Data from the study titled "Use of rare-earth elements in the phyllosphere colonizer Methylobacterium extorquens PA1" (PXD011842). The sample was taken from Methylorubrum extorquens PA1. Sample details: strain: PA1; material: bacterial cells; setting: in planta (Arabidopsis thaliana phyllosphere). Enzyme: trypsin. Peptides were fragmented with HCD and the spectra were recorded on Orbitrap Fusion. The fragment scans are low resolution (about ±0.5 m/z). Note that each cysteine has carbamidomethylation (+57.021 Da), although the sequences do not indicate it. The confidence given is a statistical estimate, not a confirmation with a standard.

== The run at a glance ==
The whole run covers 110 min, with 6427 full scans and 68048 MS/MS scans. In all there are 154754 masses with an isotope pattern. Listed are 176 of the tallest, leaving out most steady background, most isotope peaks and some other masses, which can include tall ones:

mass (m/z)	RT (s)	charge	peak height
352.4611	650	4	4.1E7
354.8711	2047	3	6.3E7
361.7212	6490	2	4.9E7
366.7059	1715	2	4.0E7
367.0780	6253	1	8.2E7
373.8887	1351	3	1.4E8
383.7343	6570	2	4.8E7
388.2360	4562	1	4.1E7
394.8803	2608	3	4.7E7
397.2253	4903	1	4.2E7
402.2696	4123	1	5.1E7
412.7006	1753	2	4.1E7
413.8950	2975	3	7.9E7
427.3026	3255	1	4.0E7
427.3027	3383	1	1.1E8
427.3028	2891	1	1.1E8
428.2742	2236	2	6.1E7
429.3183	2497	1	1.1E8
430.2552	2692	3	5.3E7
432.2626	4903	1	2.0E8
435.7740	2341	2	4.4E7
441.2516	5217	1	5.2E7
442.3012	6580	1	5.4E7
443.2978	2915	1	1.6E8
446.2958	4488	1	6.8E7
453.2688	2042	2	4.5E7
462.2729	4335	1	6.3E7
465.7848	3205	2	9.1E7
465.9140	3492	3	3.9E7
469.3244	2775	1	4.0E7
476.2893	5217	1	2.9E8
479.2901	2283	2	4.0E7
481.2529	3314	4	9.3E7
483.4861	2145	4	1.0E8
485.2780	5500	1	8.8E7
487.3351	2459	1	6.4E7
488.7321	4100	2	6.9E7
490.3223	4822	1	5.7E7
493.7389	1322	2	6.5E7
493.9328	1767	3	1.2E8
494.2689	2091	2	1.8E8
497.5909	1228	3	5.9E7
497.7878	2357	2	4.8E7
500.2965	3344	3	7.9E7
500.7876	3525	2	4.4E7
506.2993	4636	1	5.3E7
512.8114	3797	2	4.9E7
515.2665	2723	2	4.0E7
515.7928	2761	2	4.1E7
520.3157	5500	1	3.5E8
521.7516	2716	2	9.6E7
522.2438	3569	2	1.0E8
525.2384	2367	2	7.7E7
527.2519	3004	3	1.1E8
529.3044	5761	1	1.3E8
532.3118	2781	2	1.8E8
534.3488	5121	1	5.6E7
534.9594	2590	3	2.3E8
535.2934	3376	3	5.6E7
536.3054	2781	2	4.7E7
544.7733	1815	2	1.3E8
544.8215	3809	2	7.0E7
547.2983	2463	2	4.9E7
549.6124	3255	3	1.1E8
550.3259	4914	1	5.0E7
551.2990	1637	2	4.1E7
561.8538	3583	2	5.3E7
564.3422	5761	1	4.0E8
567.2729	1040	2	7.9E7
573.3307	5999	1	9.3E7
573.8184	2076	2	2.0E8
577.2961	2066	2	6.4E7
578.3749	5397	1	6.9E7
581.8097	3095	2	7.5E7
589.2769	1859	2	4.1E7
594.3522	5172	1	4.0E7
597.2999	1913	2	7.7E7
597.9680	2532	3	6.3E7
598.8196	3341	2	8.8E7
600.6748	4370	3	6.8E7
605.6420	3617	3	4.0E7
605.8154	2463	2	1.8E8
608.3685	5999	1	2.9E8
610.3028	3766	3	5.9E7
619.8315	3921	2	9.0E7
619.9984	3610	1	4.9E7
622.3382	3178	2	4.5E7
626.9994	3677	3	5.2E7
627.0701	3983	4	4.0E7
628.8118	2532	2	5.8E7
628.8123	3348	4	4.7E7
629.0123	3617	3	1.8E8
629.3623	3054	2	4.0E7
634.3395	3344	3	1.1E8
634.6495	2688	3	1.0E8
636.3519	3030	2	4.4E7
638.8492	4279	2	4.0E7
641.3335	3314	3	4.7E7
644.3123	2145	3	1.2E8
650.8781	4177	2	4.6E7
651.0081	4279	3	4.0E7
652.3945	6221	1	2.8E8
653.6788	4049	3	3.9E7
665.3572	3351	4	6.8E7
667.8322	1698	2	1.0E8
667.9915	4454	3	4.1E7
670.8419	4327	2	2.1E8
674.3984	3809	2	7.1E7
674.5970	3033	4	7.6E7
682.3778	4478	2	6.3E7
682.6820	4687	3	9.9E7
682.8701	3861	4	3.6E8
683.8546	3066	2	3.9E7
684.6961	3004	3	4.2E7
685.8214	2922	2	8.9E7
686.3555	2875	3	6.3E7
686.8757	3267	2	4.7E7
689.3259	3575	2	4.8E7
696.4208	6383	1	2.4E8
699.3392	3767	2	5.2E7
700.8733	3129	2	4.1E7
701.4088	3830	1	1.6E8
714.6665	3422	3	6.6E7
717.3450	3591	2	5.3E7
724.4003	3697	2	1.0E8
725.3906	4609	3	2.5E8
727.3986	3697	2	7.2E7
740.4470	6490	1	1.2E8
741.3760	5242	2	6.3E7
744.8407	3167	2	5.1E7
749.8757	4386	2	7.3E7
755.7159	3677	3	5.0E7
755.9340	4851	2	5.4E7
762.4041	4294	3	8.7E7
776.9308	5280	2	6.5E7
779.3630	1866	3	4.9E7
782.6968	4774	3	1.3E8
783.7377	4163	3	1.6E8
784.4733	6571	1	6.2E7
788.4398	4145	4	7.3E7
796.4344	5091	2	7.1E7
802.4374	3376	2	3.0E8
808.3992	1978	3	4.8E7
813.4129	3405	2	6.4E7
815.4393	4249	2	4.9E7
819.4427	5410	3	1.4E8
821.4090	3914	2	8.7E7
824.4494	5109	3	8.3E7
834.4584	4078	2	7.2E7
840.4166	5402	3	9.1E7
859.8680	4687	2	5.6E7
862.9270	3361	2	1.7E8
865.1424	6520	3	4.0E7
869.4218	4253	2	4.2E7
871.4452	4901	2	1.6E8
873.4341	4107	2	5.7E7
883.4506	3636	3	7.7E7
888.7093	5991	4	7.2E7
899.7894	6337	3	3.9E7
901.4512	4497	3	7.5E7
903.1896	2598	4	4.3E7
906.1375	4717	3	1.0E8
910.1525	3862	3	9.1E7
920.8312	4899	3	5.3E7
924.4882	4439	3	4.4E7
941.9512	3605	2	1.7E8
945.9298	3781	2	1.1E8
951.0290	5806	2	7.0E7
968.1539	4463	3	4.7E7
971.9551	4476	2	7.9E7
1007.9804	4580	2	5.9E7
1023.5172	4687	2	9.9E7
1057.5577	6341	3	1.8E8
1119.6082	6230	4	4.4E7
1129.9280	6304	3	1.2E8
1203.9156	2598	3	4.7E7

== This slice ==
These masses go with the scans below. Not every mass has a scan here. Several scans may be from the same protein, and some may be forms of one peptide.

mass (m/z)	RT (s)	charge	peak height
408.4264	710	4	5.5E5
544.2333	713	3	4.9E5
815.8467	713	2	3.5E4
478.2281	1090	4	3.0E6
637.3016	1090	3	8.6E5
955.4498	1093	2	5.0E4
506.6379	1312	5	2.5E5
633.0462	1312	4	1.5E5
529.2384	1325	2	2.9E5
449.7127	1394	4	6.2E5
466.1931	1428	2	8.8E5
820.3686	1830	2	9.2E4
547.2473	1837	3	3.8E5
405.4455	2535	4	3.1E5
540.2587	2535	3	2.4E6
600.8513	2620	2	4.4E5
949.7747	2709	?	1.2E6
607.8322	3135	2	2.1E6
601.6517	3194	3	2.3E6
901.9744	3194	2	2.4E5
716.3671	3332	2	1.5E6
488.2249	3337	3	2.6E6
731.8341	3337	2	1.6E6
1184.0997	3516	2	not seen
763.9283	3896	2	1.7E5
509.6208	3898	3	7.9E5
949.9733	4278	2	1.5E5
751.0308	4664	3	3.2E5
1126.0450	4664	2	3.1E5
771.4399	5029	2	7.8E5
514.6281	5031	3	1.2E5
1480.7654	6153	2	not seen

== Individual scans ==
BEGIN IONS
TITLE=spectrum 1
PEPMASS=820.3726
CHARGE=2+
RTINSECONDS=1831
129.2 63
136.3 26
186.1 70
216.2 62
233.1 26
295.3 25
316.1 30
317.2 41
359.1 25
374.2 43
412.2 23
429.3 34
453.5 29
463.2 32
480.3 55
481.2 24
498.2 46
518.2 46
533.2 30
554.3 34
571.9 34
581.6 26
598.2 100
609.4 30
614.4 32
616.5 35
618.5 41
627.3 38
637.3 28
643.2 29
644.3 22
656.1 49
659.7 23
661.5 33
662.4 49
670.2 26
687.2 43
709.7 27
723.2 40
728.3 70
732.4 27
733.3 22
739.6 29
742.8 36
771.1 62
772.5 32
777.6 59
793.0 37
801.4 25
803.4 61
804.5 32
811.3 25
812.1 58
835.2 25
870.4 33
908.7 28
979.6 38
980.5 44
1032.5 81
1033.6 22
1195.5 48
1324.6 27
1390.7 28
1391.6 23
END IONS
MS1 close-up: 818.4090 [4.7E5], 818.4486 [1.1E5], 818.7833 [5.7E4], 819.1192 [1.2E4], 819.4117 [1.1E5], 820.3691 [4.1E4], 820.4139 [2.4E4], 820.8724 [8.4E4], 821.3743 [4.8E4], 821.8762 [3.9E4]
Best hit: GQMESGAAHYQTFGR [probable]
Source protein: Uncharacterized protein (BK022_08540, A0A1S1P1Z0, Methylorubrum extorquens)
Identified fragments:
480.3 y4
908.7 y7
979.6 y8
554.3 y10^2
662.4 y12^2
186.1 b2
317.2 b3
533.2 b5
732.4 b8
1032.5 b10
1390.7 b13-18
811.3 precursor-18^2
136.3 imm Y
481.2 y4 13C
1033.6 b10 13C

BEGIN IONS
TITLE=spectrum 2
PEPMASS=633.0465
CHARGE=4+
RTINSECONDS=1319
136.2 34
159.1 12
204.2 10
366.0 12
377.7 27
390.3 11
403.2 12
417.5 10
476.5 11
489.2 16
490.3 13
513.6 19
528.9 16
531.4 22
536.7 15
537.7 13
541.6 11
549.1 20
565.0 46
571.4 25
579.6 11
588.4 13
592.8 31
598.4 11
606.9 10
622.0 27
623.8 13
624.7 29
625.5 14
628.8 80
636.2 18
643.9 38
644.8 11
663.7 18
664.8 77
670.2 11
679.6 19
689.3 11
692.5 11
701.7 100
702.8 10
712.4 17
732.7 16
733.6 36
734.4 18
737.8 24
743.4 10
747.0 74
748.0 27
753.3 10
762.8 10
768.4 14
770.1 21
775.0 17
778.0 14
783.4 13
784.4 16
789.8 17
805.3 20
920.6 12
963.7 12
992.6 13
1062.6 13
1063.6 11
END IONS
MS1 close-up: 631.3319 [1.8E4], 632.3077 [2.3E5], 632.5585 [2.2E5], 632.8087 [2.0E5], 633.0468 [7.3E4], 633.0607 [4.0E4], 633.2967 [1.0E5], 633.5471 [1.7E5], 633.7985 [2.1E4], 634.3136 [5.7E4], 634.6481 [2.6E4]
Best hit: YQDGRGQWHDETAQGSDRPVAR [probable]
Source protein: DUF2188 domain-containing protein (KEC54_01345, A0A1P8QLF0, Methylorubrum extorquens)
Identified fragments:
598.4 y5
528.9 y10^2
579.6 y11^2
643.9 y12^2
701.7 y13^2
770.1 y14^2
747.0 y20^3
805.3 b7
403.2 b7^2
565.0 b9^2
628.8 precursor-18^4
136.2 imm Y
159.1 imm W

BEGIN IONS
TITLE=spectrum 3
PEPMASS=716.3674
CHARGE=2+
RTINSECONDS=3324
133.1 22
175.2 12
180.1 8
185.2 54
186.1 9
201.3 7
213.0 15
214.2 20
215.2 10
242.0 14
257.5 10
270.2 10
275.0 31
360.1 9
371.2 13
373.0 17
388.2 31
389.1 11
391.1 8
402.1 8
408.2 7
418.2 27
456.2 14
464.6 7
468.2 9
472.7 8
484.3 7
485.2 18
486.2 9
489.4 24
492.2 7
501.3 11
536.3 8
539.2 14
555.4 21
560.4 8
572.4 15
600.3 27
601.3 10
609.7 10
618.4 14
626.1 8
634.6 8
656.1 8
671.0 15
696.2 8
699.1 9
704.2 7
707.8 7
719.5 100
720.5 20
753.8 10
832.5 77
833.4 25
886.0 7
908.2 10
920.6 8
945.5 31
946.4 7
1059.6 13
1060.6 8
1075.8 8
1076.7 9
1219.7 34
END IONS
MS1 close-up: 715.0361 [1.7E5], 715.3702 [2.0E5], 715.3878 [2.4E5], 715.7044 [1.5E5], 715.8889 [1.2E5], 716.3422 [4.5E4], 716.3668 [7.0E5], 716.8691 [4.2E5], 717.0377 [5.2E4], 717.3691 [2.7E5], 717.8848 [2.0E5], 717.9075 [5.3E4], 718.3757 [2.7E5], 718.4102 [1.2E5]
Best hit: LVCNLITEAGADR [confident]
Source protein: Ribose-phosphate pyrophosphokinase (prs, A0A1S1P580, Methylorubrum extorquens)
Identified fragments:
175.2 y1
418.2 y4
489.4 y5
618.4 y6
719.5 y7
832.5 y8
945.5 y9
1059.6 y10
1219.7 y11
213.0 b2
373.0 b3
600.3 b5
185.2 a2
572.4 a5
601.3 b5 13C
720.5 y7 13C
833.4 y8 13C
946.4 y9 13C
1060.6 y10 13C

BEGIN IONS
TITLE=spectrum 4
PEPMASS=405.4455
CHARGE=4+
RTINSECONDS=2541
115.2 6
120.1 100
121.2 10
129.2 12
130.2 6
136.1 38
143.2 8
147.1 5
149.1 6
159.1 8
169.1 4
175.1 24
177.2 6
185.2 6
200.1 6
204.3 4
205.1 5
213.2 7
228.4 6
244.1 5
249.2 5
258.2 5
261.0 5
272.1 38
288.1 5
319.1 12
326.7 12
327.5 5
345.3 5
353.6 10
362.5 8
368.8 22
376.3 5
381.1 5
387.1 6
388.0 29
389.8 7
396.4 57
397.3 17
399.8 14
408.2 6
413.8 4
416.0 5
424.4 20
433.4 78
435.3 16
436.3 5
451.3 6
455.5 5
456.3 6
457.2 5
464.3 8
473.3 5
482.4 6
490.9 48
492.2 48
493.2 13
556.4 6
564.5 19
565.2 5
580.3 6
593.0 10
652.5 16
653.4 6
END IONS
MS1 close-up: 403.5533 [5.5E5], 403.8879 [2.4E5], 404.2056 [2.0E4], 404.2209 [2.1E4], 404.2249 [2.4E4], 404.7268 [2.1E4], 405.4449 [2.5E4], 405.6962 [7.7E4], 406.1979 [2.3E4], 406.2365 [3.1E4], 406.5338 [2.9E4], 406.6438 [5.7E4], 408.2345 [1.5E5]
Best hit: RDYGFDEREYLR [confident]
Source protein: Uncharacterized protein (BK022_08540, A0A1S1P1Z0, Methylorubrum extorquens)
Identified fragments:
175.1 y1
288.1 y2
451.3 y3
580.3 y4
433.4 y6^2
490.9 y7^2
564.5 y8^2
593.0 y9^2
272.1 b2
435.3 b3
492.2 b4
424.4 y6-18^2
129.2 a1
244.1 a2
368.8 b6-18^2 or y5^2
120.1 imm F
136.1 imm Y
436.3 b3 13C
493.2 b4 13C

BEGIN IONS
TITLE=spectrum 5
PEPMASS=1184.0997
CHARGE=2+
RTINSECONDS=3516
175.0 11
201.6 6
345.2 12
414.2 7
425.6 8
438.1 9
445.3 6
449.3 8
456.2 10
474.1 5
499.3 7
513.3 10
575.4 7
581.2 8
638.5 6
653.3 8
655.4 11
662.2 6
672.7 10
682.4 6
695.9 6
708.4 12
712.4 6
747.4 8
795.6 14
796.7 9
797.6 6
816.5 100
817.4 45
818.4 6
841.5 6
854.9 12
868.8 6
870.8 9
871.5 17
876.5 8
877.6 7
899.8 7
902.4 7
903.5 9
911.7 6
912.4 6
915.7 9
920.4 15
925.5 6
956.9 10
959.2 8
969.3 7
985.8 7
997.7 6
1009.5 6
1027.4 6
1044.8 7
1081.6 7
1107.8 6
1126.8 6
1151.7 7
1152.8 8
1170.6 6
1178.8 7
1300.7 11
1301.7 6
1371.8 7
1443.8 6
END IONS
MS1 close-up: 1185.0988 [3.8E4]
Best hit: AEALQAAQAAAAEQQVPGSTEGIR [confident]
Source protein: DUF2188 domain-containing protein (KEC54_01345, A0A1P8QLF0, Methylorubrum extorquens)
Identified fragments:
345.2 y3
575.4 y5
816.5 y8
915.7 y9
1300.7 y12
1371.8 y13
513.3 b5
655.4 b7
925.5 b10
638.5 b7-17
1178.8 b13-18
817.4 y8 13C
1301.7 y12 13C

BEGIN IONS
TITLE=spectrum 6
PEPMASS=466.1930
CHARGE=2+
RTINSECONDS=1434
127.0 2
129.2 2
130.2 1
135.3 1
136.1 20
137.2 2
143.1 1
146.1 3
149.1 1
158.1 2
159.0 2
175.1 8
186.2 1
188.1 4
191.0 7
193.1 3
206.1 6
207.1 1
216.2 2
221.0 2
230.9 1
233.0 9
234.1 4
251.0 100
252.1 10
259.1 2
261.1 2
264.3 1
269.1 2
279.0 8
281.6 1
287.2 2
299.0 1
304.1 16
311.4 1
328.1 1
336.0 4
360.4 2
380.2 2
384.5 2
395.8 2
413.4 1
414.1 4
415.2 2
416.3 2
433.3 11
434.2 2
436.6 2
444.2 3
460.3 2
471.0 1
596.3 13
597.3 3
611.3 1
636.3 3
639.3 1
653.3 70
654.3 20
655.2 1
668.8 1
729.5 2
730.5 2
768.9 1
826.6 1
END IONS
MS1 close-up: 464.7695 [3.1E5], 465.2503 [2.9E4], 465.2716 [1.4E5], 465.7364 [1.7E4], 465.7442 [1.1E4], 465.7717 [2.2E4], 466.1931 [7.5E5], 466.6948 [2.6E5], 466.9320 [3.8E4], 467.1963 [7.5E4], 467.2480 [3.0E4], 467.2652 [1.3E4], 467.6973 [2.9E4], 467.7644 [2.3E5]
Best hit: DYGYEER [confident]
Source protein: Uncharacterized protein (BK022_08540, A0A1S1P1Z0, Methylorubrum extorquens)
Identified fragments:
175.1 y1
304.1 y2
433.3 y3
596.3 y4
653.3 y5
279.0 b2
336.0 b3
636.3 y5-17
251.0 a2
136.1 imm Y
434.2 y3 13C
597.3 y4 13C
654.3 y5 13C

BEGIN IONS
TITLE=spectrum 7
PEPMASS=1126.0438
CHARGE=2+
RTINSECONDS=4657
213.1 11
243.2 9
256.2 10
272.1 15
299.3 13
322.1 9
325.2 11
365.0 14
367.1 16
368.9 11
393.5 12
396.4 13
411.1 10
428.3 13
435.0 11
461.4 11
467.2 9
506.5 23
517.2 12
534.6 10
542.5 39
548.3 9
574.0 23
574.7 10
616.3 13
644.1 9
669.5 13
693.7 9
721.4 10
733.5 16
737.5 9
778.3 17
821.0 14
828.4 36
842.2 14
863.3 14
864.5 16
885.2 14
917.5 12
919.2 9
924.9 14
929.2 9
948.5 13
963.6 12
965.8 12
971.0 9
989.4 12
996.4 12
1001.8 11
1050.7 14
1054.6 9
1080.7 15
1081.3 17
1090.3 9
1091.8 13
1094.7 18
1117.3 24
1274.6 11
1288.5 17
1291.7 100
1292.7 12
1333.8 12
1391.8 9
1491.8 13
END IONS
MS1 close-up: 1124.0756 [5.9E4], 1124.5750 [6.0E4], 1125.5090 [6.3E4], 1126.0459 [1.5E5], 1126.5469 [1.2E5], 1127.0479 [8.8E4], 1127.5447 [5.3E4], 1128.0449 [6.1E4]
Best hit: AALASCWTVPADTEGSQIAFR [confident]
Source protein: Uncharacterized protein (TK0001_2354, A0A2N9ANM4, Methylorubrum extorquens)
Identified fragments:
322.1 y2
506.5 y4
721.4 y6
778.3 y7
1291.7 y12
1491.8 y14
256.2 b3
616.3 y5-18
1274.6 y12-17
1117.3 precursor-18^2
1292.7 y12 13C

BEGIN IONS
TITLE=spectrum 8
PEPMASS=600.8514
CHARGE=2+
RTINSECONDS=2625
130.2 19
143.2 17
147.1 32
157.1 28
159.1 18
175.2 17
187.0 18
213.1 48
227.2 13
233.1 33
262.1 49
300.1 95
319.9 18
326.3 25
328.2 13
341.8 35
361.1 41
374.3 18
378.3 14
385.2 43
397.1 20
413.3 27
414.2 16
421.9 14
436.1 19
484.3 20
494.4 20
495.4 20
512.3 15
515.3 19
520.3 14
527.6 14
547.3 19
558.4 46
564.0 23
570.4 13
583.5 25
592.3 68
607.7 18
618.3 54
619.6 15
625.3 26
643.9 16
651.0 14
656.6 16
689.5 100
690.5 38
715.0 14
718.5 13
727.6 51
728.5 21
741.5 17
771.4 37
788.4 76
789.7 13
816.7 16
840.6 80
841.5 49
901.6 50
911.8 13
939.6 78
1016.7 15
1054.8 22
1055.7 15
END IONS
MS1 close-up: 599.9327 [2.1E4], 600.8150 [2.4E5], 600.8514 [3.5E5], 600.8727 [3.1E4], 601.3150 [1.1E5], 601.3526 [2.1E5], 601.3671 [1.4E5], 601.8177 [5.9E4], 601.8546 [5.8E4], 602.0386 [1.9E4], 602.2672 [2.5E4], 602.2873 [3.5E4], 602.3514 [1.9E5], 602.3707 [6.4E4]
Best hit: RIDASLAIVDK [confident]
Source protein: Ribose-phosphate pyrophosphokinase (prs, A0A1S1P580, Methylorubrum extorquens)
Identified fragments:
147.1 y1
262.1 y2
361.1 y3
816.7 y8
385.2 b3
656.6 b6
727.6 b7
840.6 b8
939.6 b9
1054.8 b10
130.2 y1-17
592.3 precursor-18^2
728.5 b7 13C
841.5 b8 13C
1055.7 b10 13C

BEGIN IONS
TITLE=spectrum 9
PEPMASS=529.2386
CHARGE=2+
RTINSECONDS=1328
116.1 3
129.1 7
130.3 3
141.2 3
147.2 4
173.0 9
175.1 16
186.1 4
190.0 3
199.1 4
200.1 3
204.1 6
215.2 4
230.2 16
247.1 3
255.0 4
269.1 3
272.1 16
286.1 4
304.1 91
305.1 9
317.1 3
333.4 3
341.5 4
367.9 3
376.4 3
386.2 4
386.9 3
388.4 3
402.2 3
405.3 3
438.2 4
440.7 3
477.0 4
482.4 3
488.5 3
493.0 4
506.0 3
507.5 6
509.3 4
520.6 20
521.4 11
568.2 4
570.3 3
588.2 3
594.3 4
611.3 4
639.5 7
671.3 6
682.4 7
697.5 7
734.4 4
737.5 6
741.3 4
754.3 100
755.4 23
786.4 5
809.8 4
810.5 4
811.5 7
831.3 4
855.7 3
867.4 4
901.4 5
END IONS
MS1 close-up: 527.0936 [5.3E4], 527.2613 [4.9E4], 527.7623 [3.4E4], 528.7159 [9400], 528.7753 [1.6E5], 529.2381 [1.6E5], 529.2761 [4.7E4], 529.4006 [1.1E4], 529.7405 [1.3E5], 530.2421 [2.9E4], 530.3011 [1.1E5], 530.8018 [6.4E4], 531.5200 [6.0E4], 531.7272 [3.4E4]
Best hit: RDYGFDER [confident]
Source protein: Uncharacterized protein (BK022_08540, A0A1S1P1Z0, Methylorubrum extorquens)
Identified fragments:
175.1 y1
304.1 y2
786.4 y6
901.4 y7
272.1 b2
754.3 b6
402.2 y3-17
129.1 a1
611.3 a5
755.4 b6 13C

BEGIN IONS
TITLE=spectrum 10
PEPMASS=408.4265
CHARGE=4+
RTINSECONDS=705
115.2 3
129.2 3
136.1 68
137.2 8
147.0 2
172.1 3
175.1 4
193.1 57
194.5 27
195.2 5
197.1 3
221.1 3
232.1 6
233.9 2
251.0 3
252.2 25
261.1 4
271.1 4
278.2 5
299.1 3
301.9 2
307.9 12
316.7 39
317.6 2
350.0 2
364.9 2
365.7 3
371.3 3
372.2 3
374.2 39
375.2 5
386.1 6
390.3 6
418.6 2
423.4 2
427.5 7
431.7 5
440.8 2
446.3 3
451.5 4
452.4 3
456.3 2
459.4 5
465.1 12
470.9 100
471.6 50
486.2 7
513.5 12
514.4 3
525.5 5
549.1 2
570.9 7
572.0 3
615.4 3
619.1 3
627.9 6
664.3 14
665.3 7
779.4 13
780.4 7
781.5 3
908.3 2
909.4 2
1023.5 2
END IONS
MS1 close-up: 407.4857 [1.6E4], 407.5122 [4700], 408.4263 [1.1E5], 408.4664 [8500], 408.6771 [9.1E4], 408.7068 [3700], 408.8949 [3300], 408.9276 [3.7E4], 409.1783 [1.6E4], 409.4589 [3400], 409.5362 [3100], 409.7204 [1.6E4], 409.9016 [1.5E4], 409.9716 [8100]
Best hit: GYGGRDYDDEDRGR [confident]
Source protein: Uncharacterized protein (BK022_08540, A0A1S1P1Z0, Methylorubrum extorquens)
Identified fragments:
175.1 y1
232.1 y2
194.5 y3^2
252.2 y4^2
316.7 y5^2
374.2 y6^2
431.7 y7^2
513.5 y8^2
570.9 y9^2
470.9 y12^3
221.1 b2
278.2 b3
465.1 y12-18^3
193.1 a2
136.1 imm Y

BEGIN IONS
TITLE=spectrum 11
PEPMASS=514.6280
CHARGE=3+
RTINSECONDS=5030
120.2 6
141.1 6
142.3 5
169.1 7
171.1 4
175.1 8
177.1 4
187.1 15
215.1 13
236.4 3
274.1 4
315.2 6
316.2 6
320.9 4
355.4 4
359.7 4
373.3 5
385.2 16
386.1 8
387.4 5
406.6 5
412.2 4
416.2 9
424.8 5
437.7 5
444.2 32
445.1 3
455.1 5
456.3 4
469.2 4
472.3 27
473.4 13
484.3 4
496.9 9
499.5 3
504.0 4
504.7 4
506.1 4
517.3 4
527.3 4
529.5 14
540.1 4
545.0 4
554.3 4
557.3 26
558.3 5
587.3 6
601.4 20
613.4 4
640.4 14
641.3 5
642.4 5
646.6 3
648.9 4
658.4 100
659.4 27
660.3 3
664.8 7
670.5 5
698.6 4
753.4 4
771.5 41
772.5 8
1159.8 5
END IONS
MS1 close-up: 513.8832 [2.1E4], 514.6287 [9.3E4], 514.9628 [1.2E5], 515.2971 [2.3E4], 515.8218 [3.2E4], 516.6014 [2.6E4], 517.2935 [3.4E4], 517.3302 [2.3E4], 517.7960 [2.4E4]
Best hit: ITPAFGAILGESPIR [confident]
Source protein: Uncharacterized protein (TK0001_2354, A0A2N9ANM4, Methylorubrum extorquens)
Identified fragments:
175.1 y1
385.2 y3
472.3 y4
601.4 y5
215.1 b2
587.3 b6
187.1 a2
640.4 y6-18 or b7-18
658.4 y6 or b7
771.5 y7 or b8
120.2 imm F

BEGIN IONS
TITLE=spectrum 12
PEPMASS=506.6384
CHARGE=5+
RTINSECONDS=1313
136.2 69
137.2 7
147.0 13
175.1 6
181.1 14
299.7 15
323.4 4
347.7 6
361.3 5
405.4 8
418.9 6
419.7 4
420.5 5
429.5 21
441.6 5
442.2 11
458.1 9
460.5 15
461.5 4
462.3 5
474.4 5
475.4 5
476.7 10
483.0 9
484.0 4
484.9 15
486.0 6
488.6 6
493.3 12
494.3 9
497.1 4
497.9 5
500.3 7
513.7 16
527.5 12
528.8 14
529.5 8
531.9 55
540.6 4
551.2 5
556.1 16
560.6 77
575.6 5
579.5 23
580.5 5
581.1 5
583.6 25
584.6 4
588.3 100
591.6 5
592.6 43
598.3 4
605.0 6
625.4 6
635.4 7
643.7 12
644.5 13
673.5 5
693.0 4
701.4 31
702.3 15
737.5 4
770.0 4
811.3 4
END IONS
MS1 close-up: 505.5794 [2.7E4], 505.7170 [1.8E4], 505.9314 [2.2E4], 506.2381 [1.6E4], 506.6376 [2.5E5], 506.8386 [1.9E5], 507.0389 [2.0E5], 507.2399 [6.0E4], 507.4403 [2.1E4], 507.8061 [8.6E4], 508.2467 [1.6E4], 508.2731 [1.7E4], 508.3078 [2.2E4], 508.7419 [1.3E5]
The same neutral mass as scan 2, in a different charge state and at about the same time. Recurring here: scan 2's y5, y10^2, y11^2, y12^2, y13^2 and y14^2.
Best hit: YQDGRGQWHDETAQGSDRPVAR [confident]
Source protein: DUF2188 domain-containing protein (KEC54_01345, A0A1P8QLF0, Methylorubrum extorquens)
Identified fragments:
175.1 y1
442.2 y4
598.3 y5
299.7 y5^2
493.3 y9^2
528.8 y10^2
579.5 y11^2
643.7 y12^2
701.4 y13^2
770.0 y14^2
513.7 y14^3
737.5 b12^2
136.2 imm Y

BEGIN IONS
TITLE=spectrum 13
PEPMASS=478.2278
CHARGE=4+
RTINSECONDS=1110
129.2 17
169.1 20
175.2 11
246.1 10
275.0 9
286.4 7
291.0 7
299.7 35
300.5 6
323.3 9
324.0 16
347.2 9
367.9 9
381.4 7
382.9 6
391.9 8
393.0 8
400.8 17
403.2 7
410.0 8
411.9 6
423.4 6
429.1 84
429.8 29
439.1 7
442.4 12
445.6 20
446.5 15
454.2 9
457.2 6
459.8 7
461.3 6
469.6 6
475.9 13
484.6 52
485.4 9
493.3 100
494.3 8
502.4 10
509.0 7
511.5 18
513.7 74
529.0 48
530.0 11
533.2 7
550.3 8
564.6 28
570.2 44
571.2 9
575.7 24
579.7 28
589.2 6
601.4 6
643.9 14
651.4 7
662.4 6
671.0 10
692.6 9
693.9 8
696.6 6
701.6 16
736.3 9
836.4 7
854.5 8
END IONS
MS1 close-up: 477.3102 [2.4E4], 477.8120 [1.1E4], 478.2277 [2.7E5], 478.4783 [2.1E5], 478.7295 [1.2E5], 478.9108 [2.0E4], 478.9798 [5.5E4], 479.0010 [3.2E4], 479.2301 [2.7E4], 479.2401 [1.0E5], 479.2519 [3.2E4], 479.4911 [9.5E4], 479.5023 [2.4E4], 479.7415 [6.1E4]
Relative to scan 12, this peptide measures about 619.27 Da lighter. The peaks in common include scan 12's y1, y4, y5^2, y9^2, y10^2, y12^2, y13^2 and y14^3.
Best hit: GQWHDETAQGSDRPVAR [confident]
Source protein: DUF2188 domain-containing protein (KEC54_01345, A0A1P8QLF0, Methylorubrum extorquens)
Identified fragments:
175.2 y1
246.1 y2
442.4 y4
299.7 y5^2
400.8 y7^2
429.1 y8^2
493.3 y9^2
529.0 y10^2
643.9 y12^2
701.6 y13^2
513.7 y14^3
509.0 b4
169.1 b2-17
736.3 b6-17
836.4 b7-18
454.2 b8-18^2
579.7 y11^2 or b16^3

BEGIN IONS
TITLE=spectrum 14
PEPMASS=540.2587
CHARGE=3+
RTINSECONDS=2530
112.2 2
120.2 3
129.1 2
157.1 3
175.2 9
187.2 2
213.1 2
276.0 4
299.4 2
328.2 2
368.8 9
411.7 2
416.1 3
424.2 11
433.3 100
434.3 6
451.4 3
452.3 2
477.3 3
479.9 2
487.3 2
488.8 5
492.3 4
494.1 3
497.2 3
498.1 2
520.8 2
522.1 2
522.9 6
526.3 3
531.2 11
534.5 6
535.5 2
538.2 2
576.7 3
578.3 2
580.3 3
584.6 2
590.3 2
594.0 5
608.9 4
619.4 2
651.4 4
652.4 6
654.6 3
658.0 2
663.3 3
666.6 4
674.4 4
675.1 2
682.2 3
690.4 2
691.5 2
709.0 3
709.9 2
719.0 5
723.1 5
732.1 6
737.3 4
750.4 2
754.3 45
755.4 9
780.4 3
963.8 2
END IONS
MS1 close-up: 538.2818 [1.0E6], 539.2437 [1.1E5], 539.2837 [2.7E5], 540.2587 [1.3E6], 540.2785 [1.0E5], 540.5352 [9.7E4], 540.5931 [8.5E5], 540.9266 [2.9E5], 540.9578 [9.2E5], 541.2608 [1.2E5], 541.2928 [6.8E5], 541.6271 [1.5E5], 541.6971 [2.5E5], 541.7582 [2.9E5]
Same neutral mass as scan 4, at another charge and at about the same time. Recurring here: that scan's b4, y1, y3 and y4.
Best hit: RDYGFDEREYLR [confident]
Source protein: Uncharacterized protein (BK022_08540, A0A1S1P1Z0, Methylorubrum extorquens)
Identified fragments:
175.2 y1
451.4 y3
580.3 y4
674.4 y10^2
732.1 y11^2
492.3 b4
754.3 b6
157.1 y1-18
424.2 y6-18^2
129.1 a1
368.8 b6-18^2 or y5^2
433.3 y6^2 or y3-18
120.2 imm F
755.4 b6 13C

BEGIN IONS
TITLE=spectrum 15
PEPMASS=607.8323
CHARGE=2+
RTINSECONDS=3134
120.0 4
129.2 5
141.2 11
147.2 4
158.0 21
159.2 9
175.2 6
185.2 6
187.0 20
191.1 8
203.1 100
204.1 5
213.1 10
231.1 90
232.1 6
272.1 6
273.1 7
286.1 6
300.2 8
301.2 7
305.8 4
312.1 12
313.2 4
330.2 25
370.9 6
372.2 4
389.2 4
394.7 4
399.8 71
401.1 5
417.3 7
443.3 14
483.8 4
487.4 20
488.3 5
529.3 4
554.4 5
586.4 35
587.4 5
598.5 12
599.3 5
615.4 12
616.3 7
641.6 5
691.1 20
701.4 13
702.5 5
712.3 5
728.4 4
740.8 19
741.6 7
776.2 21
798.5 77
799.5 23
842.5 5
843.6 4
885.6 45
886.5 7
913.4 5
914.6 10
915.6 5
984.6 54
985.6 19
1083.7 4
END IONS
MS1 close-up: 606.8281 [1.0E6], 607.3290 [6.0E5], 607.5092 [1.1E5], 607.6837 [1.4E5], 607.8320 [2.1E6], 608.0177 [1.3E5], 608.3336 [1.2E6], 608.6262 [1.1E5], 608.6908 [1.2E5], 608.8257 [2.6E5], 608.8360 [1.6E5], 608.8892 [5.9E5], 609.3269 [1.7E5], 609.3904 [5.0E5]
Best hit: MVVSPDVGGVVR [confident]
Source protein: Ribose-phosphate pyrophosphokinase (prs, A0A1S1P580, Methylorubrum extorquens)
Identified fragments:
175.2 y1
487.4 y5
586.4 y6
701.4 y7
798.5 y8
399.8 y8^2
885.6 y9
443.3 y9^2
984.6 y10
1083.7 y11
231.1 b2
330.2 b3
417.3 b4
728.4 b7
842.5 b9
213.1 b2-18
312.1 b3-18
203.1 a2
389.2 a4
488.3 y5 13C
587.4 y6 13C
702.5 y7 13C
799.5 y8 13C
886.5 y9 13C
985.6 y10 13C

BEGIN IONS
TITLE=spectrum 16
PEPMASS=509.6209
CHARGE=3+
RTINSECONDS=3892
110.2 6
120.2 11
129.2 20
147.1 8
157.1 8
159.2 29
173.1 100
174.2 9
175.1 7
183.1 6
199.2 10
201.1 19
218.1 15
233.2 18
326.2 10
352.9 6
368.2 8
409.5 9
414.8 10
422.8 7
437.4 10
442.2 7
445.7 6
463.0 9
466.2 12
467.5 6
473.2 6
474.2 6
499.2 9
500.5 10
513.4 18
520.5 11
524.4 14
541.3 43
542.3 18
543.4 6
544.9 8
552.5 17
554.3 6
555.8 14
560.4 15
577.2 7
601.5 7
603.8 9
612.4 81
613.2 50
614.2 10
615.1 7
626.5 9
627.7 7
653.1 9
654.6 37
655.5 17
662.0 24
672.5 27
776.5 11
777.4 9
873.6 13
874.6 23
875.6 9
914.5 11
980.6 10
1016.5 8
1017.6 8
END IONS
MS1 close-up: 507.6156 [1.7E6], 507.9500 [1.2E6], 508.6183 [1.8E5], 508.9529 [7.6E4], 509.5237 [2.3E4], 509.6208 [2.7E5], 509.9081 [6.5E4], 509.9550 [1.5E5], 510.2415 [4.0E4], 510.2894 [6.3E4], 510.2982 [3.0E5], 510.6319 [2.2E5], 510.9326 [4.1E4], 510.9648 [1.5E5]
Best hit: RITAVIPYFGYAR [confident]
Source protein: Ribose-phosphate pyrophosphokinase (prs, A0A1S1P580, Methylorubrum extorquens)
Identified fragments:
466.2 y4
776.5 y6
873.6 y7
437.4 y7^2
442.2 b4
541.3 b5
654.6 b6
914.5 b8
157.1 y1-18
524.4 b5-17
129.2 a1
513.4 a5
120.2 imm F
542.3 b5 13C
655.5 b6 13C

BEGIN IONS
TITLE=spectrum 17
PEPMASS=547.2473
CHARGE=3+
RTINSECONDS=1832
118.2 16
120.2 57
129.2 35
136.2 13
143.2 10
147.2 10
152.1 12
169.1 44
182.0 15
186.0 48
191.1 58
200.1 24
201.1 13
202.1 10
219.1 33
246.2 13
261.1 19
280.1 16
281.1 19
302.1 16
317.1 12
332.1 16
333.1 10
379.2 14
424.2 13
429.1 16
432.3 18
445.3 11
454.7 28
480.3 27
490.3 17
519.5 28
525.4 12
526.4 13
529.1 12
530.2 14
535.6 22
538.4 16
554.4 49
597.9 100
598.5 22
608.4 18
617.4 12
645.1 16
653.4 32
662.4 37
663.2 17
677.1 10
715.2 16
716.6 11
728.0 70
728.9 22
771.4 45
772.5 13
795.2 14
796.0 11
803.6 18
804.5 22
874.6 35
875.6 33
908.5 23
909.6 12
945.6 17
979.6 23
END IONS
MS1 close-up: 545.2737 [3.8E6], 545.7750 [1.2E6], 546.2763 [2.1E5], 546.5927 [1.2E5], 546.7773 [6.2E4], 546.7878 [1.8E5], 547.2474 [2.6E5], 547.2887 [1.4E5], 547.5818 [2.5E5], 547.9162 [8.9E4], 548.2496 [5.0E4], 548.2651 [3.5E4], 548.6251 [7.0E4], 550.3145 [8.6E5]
The same neutral mass as scan 1, in a different charge state and at about the same time. Shared peaks include scan 1's b2, b3, y4, y7, y8, y10^2 and y12^2.
Best hit: GQMESGAAHYQTFGR [confident]
Source protein: Uncharacterized protein (BK022_08540, A0A1S1P1Z0, Methylorubrum extorquens)
Identified fragments:
379.2 y3
480.3 y4
608.4 y5
771.4 y6
908.5 y7
454.7 y7^2
979.6 y8
490.3 y8^2
554.4 y10^2
597.9 y11^2
662.4 y12^2
728.0 y13^2
186.0 b2
317.1 b3
169.1 b2-17
120.2 imm F
136.2 imm Y
772.5 y6 13C
909.6 y7 13C

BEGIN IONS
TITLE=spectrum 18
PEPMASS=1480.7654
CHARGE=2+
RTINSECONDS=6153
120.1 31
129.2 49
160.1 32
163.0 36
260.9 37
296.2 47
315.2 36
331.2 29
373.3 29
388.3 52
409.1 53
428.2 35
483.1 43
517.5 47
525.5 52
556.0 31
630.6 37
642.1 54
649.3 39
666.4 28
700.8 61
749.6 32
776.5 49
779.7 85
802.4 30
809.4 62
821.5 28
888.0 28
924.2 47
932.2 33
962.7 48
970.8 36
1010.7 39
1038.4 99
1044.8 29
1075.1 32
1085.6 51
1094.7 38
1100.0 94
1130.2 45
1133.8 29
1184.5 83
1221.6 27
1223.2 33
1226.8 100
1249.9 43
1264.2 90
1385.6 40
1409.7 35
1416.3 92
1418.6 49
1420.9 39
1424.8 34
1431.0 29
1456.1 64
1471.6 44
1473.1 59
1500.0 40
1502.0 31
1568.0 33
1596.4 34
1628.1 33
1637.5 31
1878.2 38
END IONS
Best hit: unknown

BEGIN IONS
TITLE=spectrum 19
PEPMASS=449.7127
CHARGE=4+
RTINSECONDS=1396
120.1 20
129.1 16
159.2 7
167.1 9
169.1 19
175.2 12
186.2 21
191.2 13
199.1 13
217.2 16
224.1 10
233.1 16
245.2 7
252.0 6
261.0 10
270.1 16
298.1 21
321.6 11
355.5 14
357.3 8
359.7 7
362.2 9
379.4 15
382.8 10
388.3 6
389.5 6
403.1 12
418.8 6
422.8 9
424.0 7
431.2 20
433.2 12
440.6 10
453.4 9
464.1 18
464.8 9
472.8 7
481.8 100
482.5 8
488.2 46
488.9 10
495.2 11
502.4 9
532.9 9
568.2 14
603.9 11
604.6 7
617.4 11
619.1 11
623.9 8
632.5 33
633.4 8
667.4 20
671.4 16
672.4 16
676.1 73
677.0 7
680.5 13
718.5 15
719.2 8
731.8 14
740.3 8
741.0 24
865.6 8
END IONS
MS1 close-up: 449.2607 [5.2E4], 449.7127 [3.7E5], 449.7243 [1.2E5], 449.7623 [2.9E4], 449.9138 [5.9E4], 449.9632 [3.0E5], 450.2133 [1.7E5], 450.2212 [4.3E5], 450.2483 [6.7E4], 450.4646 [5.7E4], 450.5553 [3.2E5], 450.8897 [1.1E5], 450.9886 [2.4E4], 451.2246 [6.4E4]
Relative to scan 1, the neutral mass is about 156.09 Da heavier. Shared peaks include scan 1's b2. Shifted by that mass, divided by the ion's charge: scan 1's y10^2 to 632.5 (y11^2 here), y12^2 to 740.3 (y13^2 here).
Best hit: GQMESGAAHYQTFGRR [confident]
Source protein: Uncharacterized protein (BK022_08540, A0A1S1P1Z0, Methylorubrum extorquens)
Identified fragments:
175.2 y1
388.3 y3
382.8 y6^2
532.9 y8^2
568.2 y9^2
603.9 y10^2
403.1 y10^3
632.5 y11^2
676.1 y12^2
740.3 y13^2
186.2 b2
169.1 b2-17
120.1 imm F

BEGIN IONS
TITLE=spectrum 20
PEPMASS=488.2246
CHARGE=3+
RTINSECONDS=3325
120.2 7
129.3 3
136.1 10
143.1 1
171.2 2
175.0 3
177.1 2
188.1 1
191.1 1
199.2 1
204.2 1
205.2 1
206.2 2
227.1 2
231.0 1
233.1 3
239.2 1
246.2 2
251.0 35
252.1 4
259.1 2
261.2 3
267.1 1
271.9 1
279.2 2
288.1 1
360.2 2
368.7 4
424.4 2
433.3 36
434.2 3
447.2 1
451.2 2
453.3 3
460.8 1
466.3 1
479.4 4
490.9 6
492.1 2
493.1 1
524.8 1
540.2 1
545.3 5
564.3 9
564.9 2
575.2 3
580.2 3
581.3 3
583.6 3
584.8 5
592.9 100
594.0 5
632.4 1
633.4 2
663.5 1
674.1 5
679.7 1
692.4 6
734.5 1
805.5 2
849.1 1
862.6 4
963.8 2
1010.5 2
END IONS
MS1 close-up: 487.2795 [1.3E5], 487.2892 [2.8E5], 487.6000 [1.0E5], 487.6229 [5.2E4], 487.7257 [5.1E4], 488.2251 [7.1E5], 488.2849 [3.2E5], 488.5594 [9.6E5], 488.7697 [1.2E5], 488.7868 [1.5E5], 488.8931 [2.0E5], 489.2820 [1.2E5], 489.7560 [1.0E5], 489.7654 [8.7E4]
Compared with scan 4, the neutral mass is about 156.10 Da lighter. Recurring here: that scan's y1, y3, y7^2, y8^2 and y9^2.
Best hit: DYGFDEREYLR [confident]
Source protein: Uncharacterized protein (BK022_08540, A0A1S1P1Z0, Methylorubrum extorquens)
Identified fragments:
175.0 y1
451.2 y3
368.7 y5^2
490.9 y7^2
564.3 y8^2
592.9 y9^2
261.2 b2-18
251.0 a2
433.3 y6^2 or y3-18
120.2 imm F
136.1 imm Y

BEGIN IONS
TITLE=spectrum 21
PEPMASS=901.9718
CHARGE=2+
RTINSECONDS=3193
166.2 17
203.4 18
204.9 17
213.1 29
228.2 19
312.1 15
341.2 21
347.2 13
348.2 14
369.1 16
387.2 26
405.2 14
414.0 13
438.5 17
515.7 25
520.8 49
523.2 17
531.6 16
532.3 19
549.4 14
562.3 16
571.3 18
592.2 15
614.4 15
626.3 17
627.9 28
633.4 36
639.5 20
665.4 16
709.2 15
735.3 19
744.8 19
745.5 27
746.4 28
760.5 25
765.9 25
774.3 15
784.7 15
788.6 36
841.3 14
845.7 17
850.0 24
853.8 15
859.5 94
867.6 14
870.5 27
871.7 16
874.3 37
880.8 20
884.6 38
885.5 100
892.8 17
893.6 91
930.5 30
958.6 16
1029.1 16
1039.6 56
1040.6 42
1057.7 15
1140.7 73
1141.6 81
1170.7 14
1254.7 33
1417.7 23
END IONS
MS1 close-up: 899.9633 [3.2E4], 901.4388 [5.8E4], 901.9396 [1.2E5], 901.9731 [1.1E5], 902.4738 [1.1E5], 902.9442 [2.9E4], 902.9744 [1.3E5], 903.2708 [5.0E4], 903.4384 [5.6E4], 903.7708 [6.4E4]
Best hit: EVSAYITHGVLSGGAVSR [probable]
Source protein: Ribose-phosphate pyrophosphokinase (prs, A0A1S1P580, Methylorubrum extorquens)
Identified fragments:
633.4 y7
845.7 y9
1039.6 y11
520.8 y11^2
1140.7 y12
709.2 y14^2
387.2 b4
958.6 b9
1057.7 b10
1170.7 b11
369.1 b4-18
532.3 b5-18
746.4 y8 or b7-18
1040.6 y11 13C

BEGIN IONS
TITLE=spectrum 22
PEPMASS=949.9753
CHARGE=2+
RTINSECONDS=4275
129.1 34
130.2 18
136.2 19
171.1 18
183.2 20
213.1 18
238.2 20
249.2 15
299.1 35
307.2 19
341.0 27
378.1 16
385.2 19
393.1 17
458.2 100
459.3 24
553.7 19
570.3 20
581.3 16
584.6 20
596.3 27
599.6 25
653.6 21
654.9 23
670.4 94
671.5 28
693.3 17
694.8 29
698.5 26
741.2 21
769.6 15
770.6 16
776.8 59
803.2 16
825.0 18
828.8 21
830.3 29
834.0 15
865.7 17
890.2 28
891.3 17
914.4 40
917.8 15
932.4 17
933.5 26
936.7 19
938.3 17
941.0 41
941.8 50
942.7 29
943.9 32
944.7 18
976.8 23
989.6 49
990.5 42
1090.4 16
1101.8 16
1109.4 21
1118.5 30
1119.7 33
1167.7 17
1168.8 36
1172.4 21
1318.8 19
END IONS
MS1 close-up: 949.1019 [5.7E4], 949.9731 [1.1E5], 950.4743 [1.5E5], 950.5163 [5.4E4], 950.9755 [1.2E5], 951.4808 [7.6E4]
Best hit: STQYTSLEGYVPDPTLK [probable]
Source protein: Lipoprotein (KEC54_11535, A0AAX3WKP3, Methylorubrum extorquens)
Identified fragments:
458.2 y4
670.4 y6
769.6 y7
932.4 y8
989.6 y9
1118.5 y10
1318.8 y12
581.3 b5
129.1 y1-18
171.1 b2-18
299.1 b3-18
941.0 precursor-18^2
941.8 precursor-17^2
136.2 imm Y
459.3 y4 13C
671.5 y6 13C

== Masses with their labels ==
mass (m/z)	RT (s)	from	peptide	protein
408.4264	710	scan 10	GYGGRDYDDEDRGR	Uncharacterized protein (A0A1S1P1Z0)
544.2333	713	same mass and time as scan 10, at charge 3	GYGGRDYDDEDRGR	Uncharacterized protein (A0A1S1P1Z0)
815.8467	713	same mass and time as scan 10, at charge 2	GYGGRDYDDEDRGR	Uncharacterized protein (A0A1S1P1Z0)
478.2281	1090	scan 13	GQWHDETAQGSDRPVAR	DUF2188 domain-containing protein (A0A1P8QLF0)
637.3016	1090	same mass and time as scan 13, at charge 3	GQWHDETAQGSDRPVAR	DUF2188 domain-containing protein (A0A1P8QLF0)
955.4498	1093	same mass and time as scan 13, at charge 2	GQWHDETAQGSDRPVAR	DUF2188 domain-containing protein (A0A1P8QLF0)
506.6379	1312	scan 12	YQDGRGQWHDETAQGSDRPVAR	DUF2188 domain-containing protein (A0A1P8QLF0)
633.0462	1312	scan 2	YQDGRGQWHDETAQGSDRPVAR	DUF2188 domain-containing protein (A0A1P8QLF0)
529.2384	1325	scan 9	RDYGFDER	Uncharacterized protein (A0A1S1P1Z0)
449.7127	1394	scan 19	GQMESGAAHYQTFGRR	Uncharacterized protein (A0A1S1P1Z0)
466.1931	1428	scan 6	DYGYEER	Uncharacterized protein (A0A1S1P1Z0)
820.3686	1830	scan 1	GQMESGAAHYQTFGR	Uncharacterized protein (A0A1S1P1Z0)
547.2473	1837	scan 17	GQMESGAAHYQTFGR	Uncharacterized protein (A0A1S1P1Z0)
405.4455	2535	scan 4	RDYGFDEREYLR	Uncharacterized protein (A0A1S1P1Z0)
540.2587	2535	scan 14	RDYGFDEREYLR	Uncharacterized protein (A0A1S1P1Z0)
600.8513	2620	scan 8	RIDASLAIVDK	prs
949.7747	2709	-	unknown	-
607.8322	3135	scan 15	MVVSPDVGGVVR	prs
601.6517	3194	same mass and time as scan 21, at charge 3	EVSAYITHGVLSGGAVSR	prs
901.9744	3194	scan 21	EVSAYITHGVLSGGAVSR	prs
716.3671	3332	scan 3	LVCNLITEAGADR	prs
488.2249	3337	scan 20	DYGFDEREYLR	Uncharacterized protein (A0A1S1P1Z0)
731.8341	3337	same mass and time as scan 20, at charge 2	DYGFDEREYLR	Uncharacterized protein (A0A1S1P1Z0)
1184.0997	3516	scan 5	AEALQAAQAAAAEQQVPGSTEGIR	DUF2188 domain-containing protein (A0A1P8QLF0)
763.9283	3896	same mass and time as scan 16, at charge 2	RITAVIPYFGYAR	prs
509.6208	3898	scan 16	RITAVIPYFGYAR	prs
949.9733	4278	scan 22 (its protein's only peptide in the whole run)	STQYTSLEGYVPDPTLK	Lipoprotein (A0AAX3WKP3) (rests on one peptide)
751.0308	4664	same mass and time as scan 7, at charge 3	AALASCWTVPADTEGSQIAFR	Uncharacterized protein (A0A2N9ANM4)
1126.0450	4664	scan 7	AALASCWTVPADTEGSQIAFR	Uncharacterized protein (A0A2N9ANM4)
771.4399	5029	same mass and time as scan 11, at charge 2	ITPAFGAILGESPIR	Uncharacterized protein (A0A2N9ANM4)
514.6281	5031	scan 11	ITPAFGAILGESPIR	Uncharacterized protein (A0A2N9ANM4)
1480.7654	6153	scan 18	unknown	-

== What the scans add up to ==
- Scans 1, 4, 6, 9, 10, 14, 17, 19 and 20: 7 peptides of Uncharacterized protein (BK022_08540, A0A1S1P1Z0, Methylorubrum extorquens). These scans cover residues 30-36, 39-52, 62-73 and 85-100 of its 107 residues.
- Scans 2, 5, 12 and 13: 3 peptides of DUF2188 domain-containing protein (KEC54_01345, A0A1P8QLF0, Methylorubrum extorquens). These scans cover residues 31-76 of its 80 residues.
- Scans 3, 8, 15, 16 and 21: 5 peptides of Ribose-phosphate pyrophosphokinase (prs, A0A1S1P580, Methylorubrum extorquens). These scans cover residues 85-97, 112-124, 166-177, 184-194 and 243-260 of its 314 residues.
- Scans 7 and 11: 2 peptides of Uncharacterized protein (TK0001_2354, A0A2N9ANM4, Methylorubrum extorquens). These scans cover residues 44-64 and 110-124 of its 148 residues.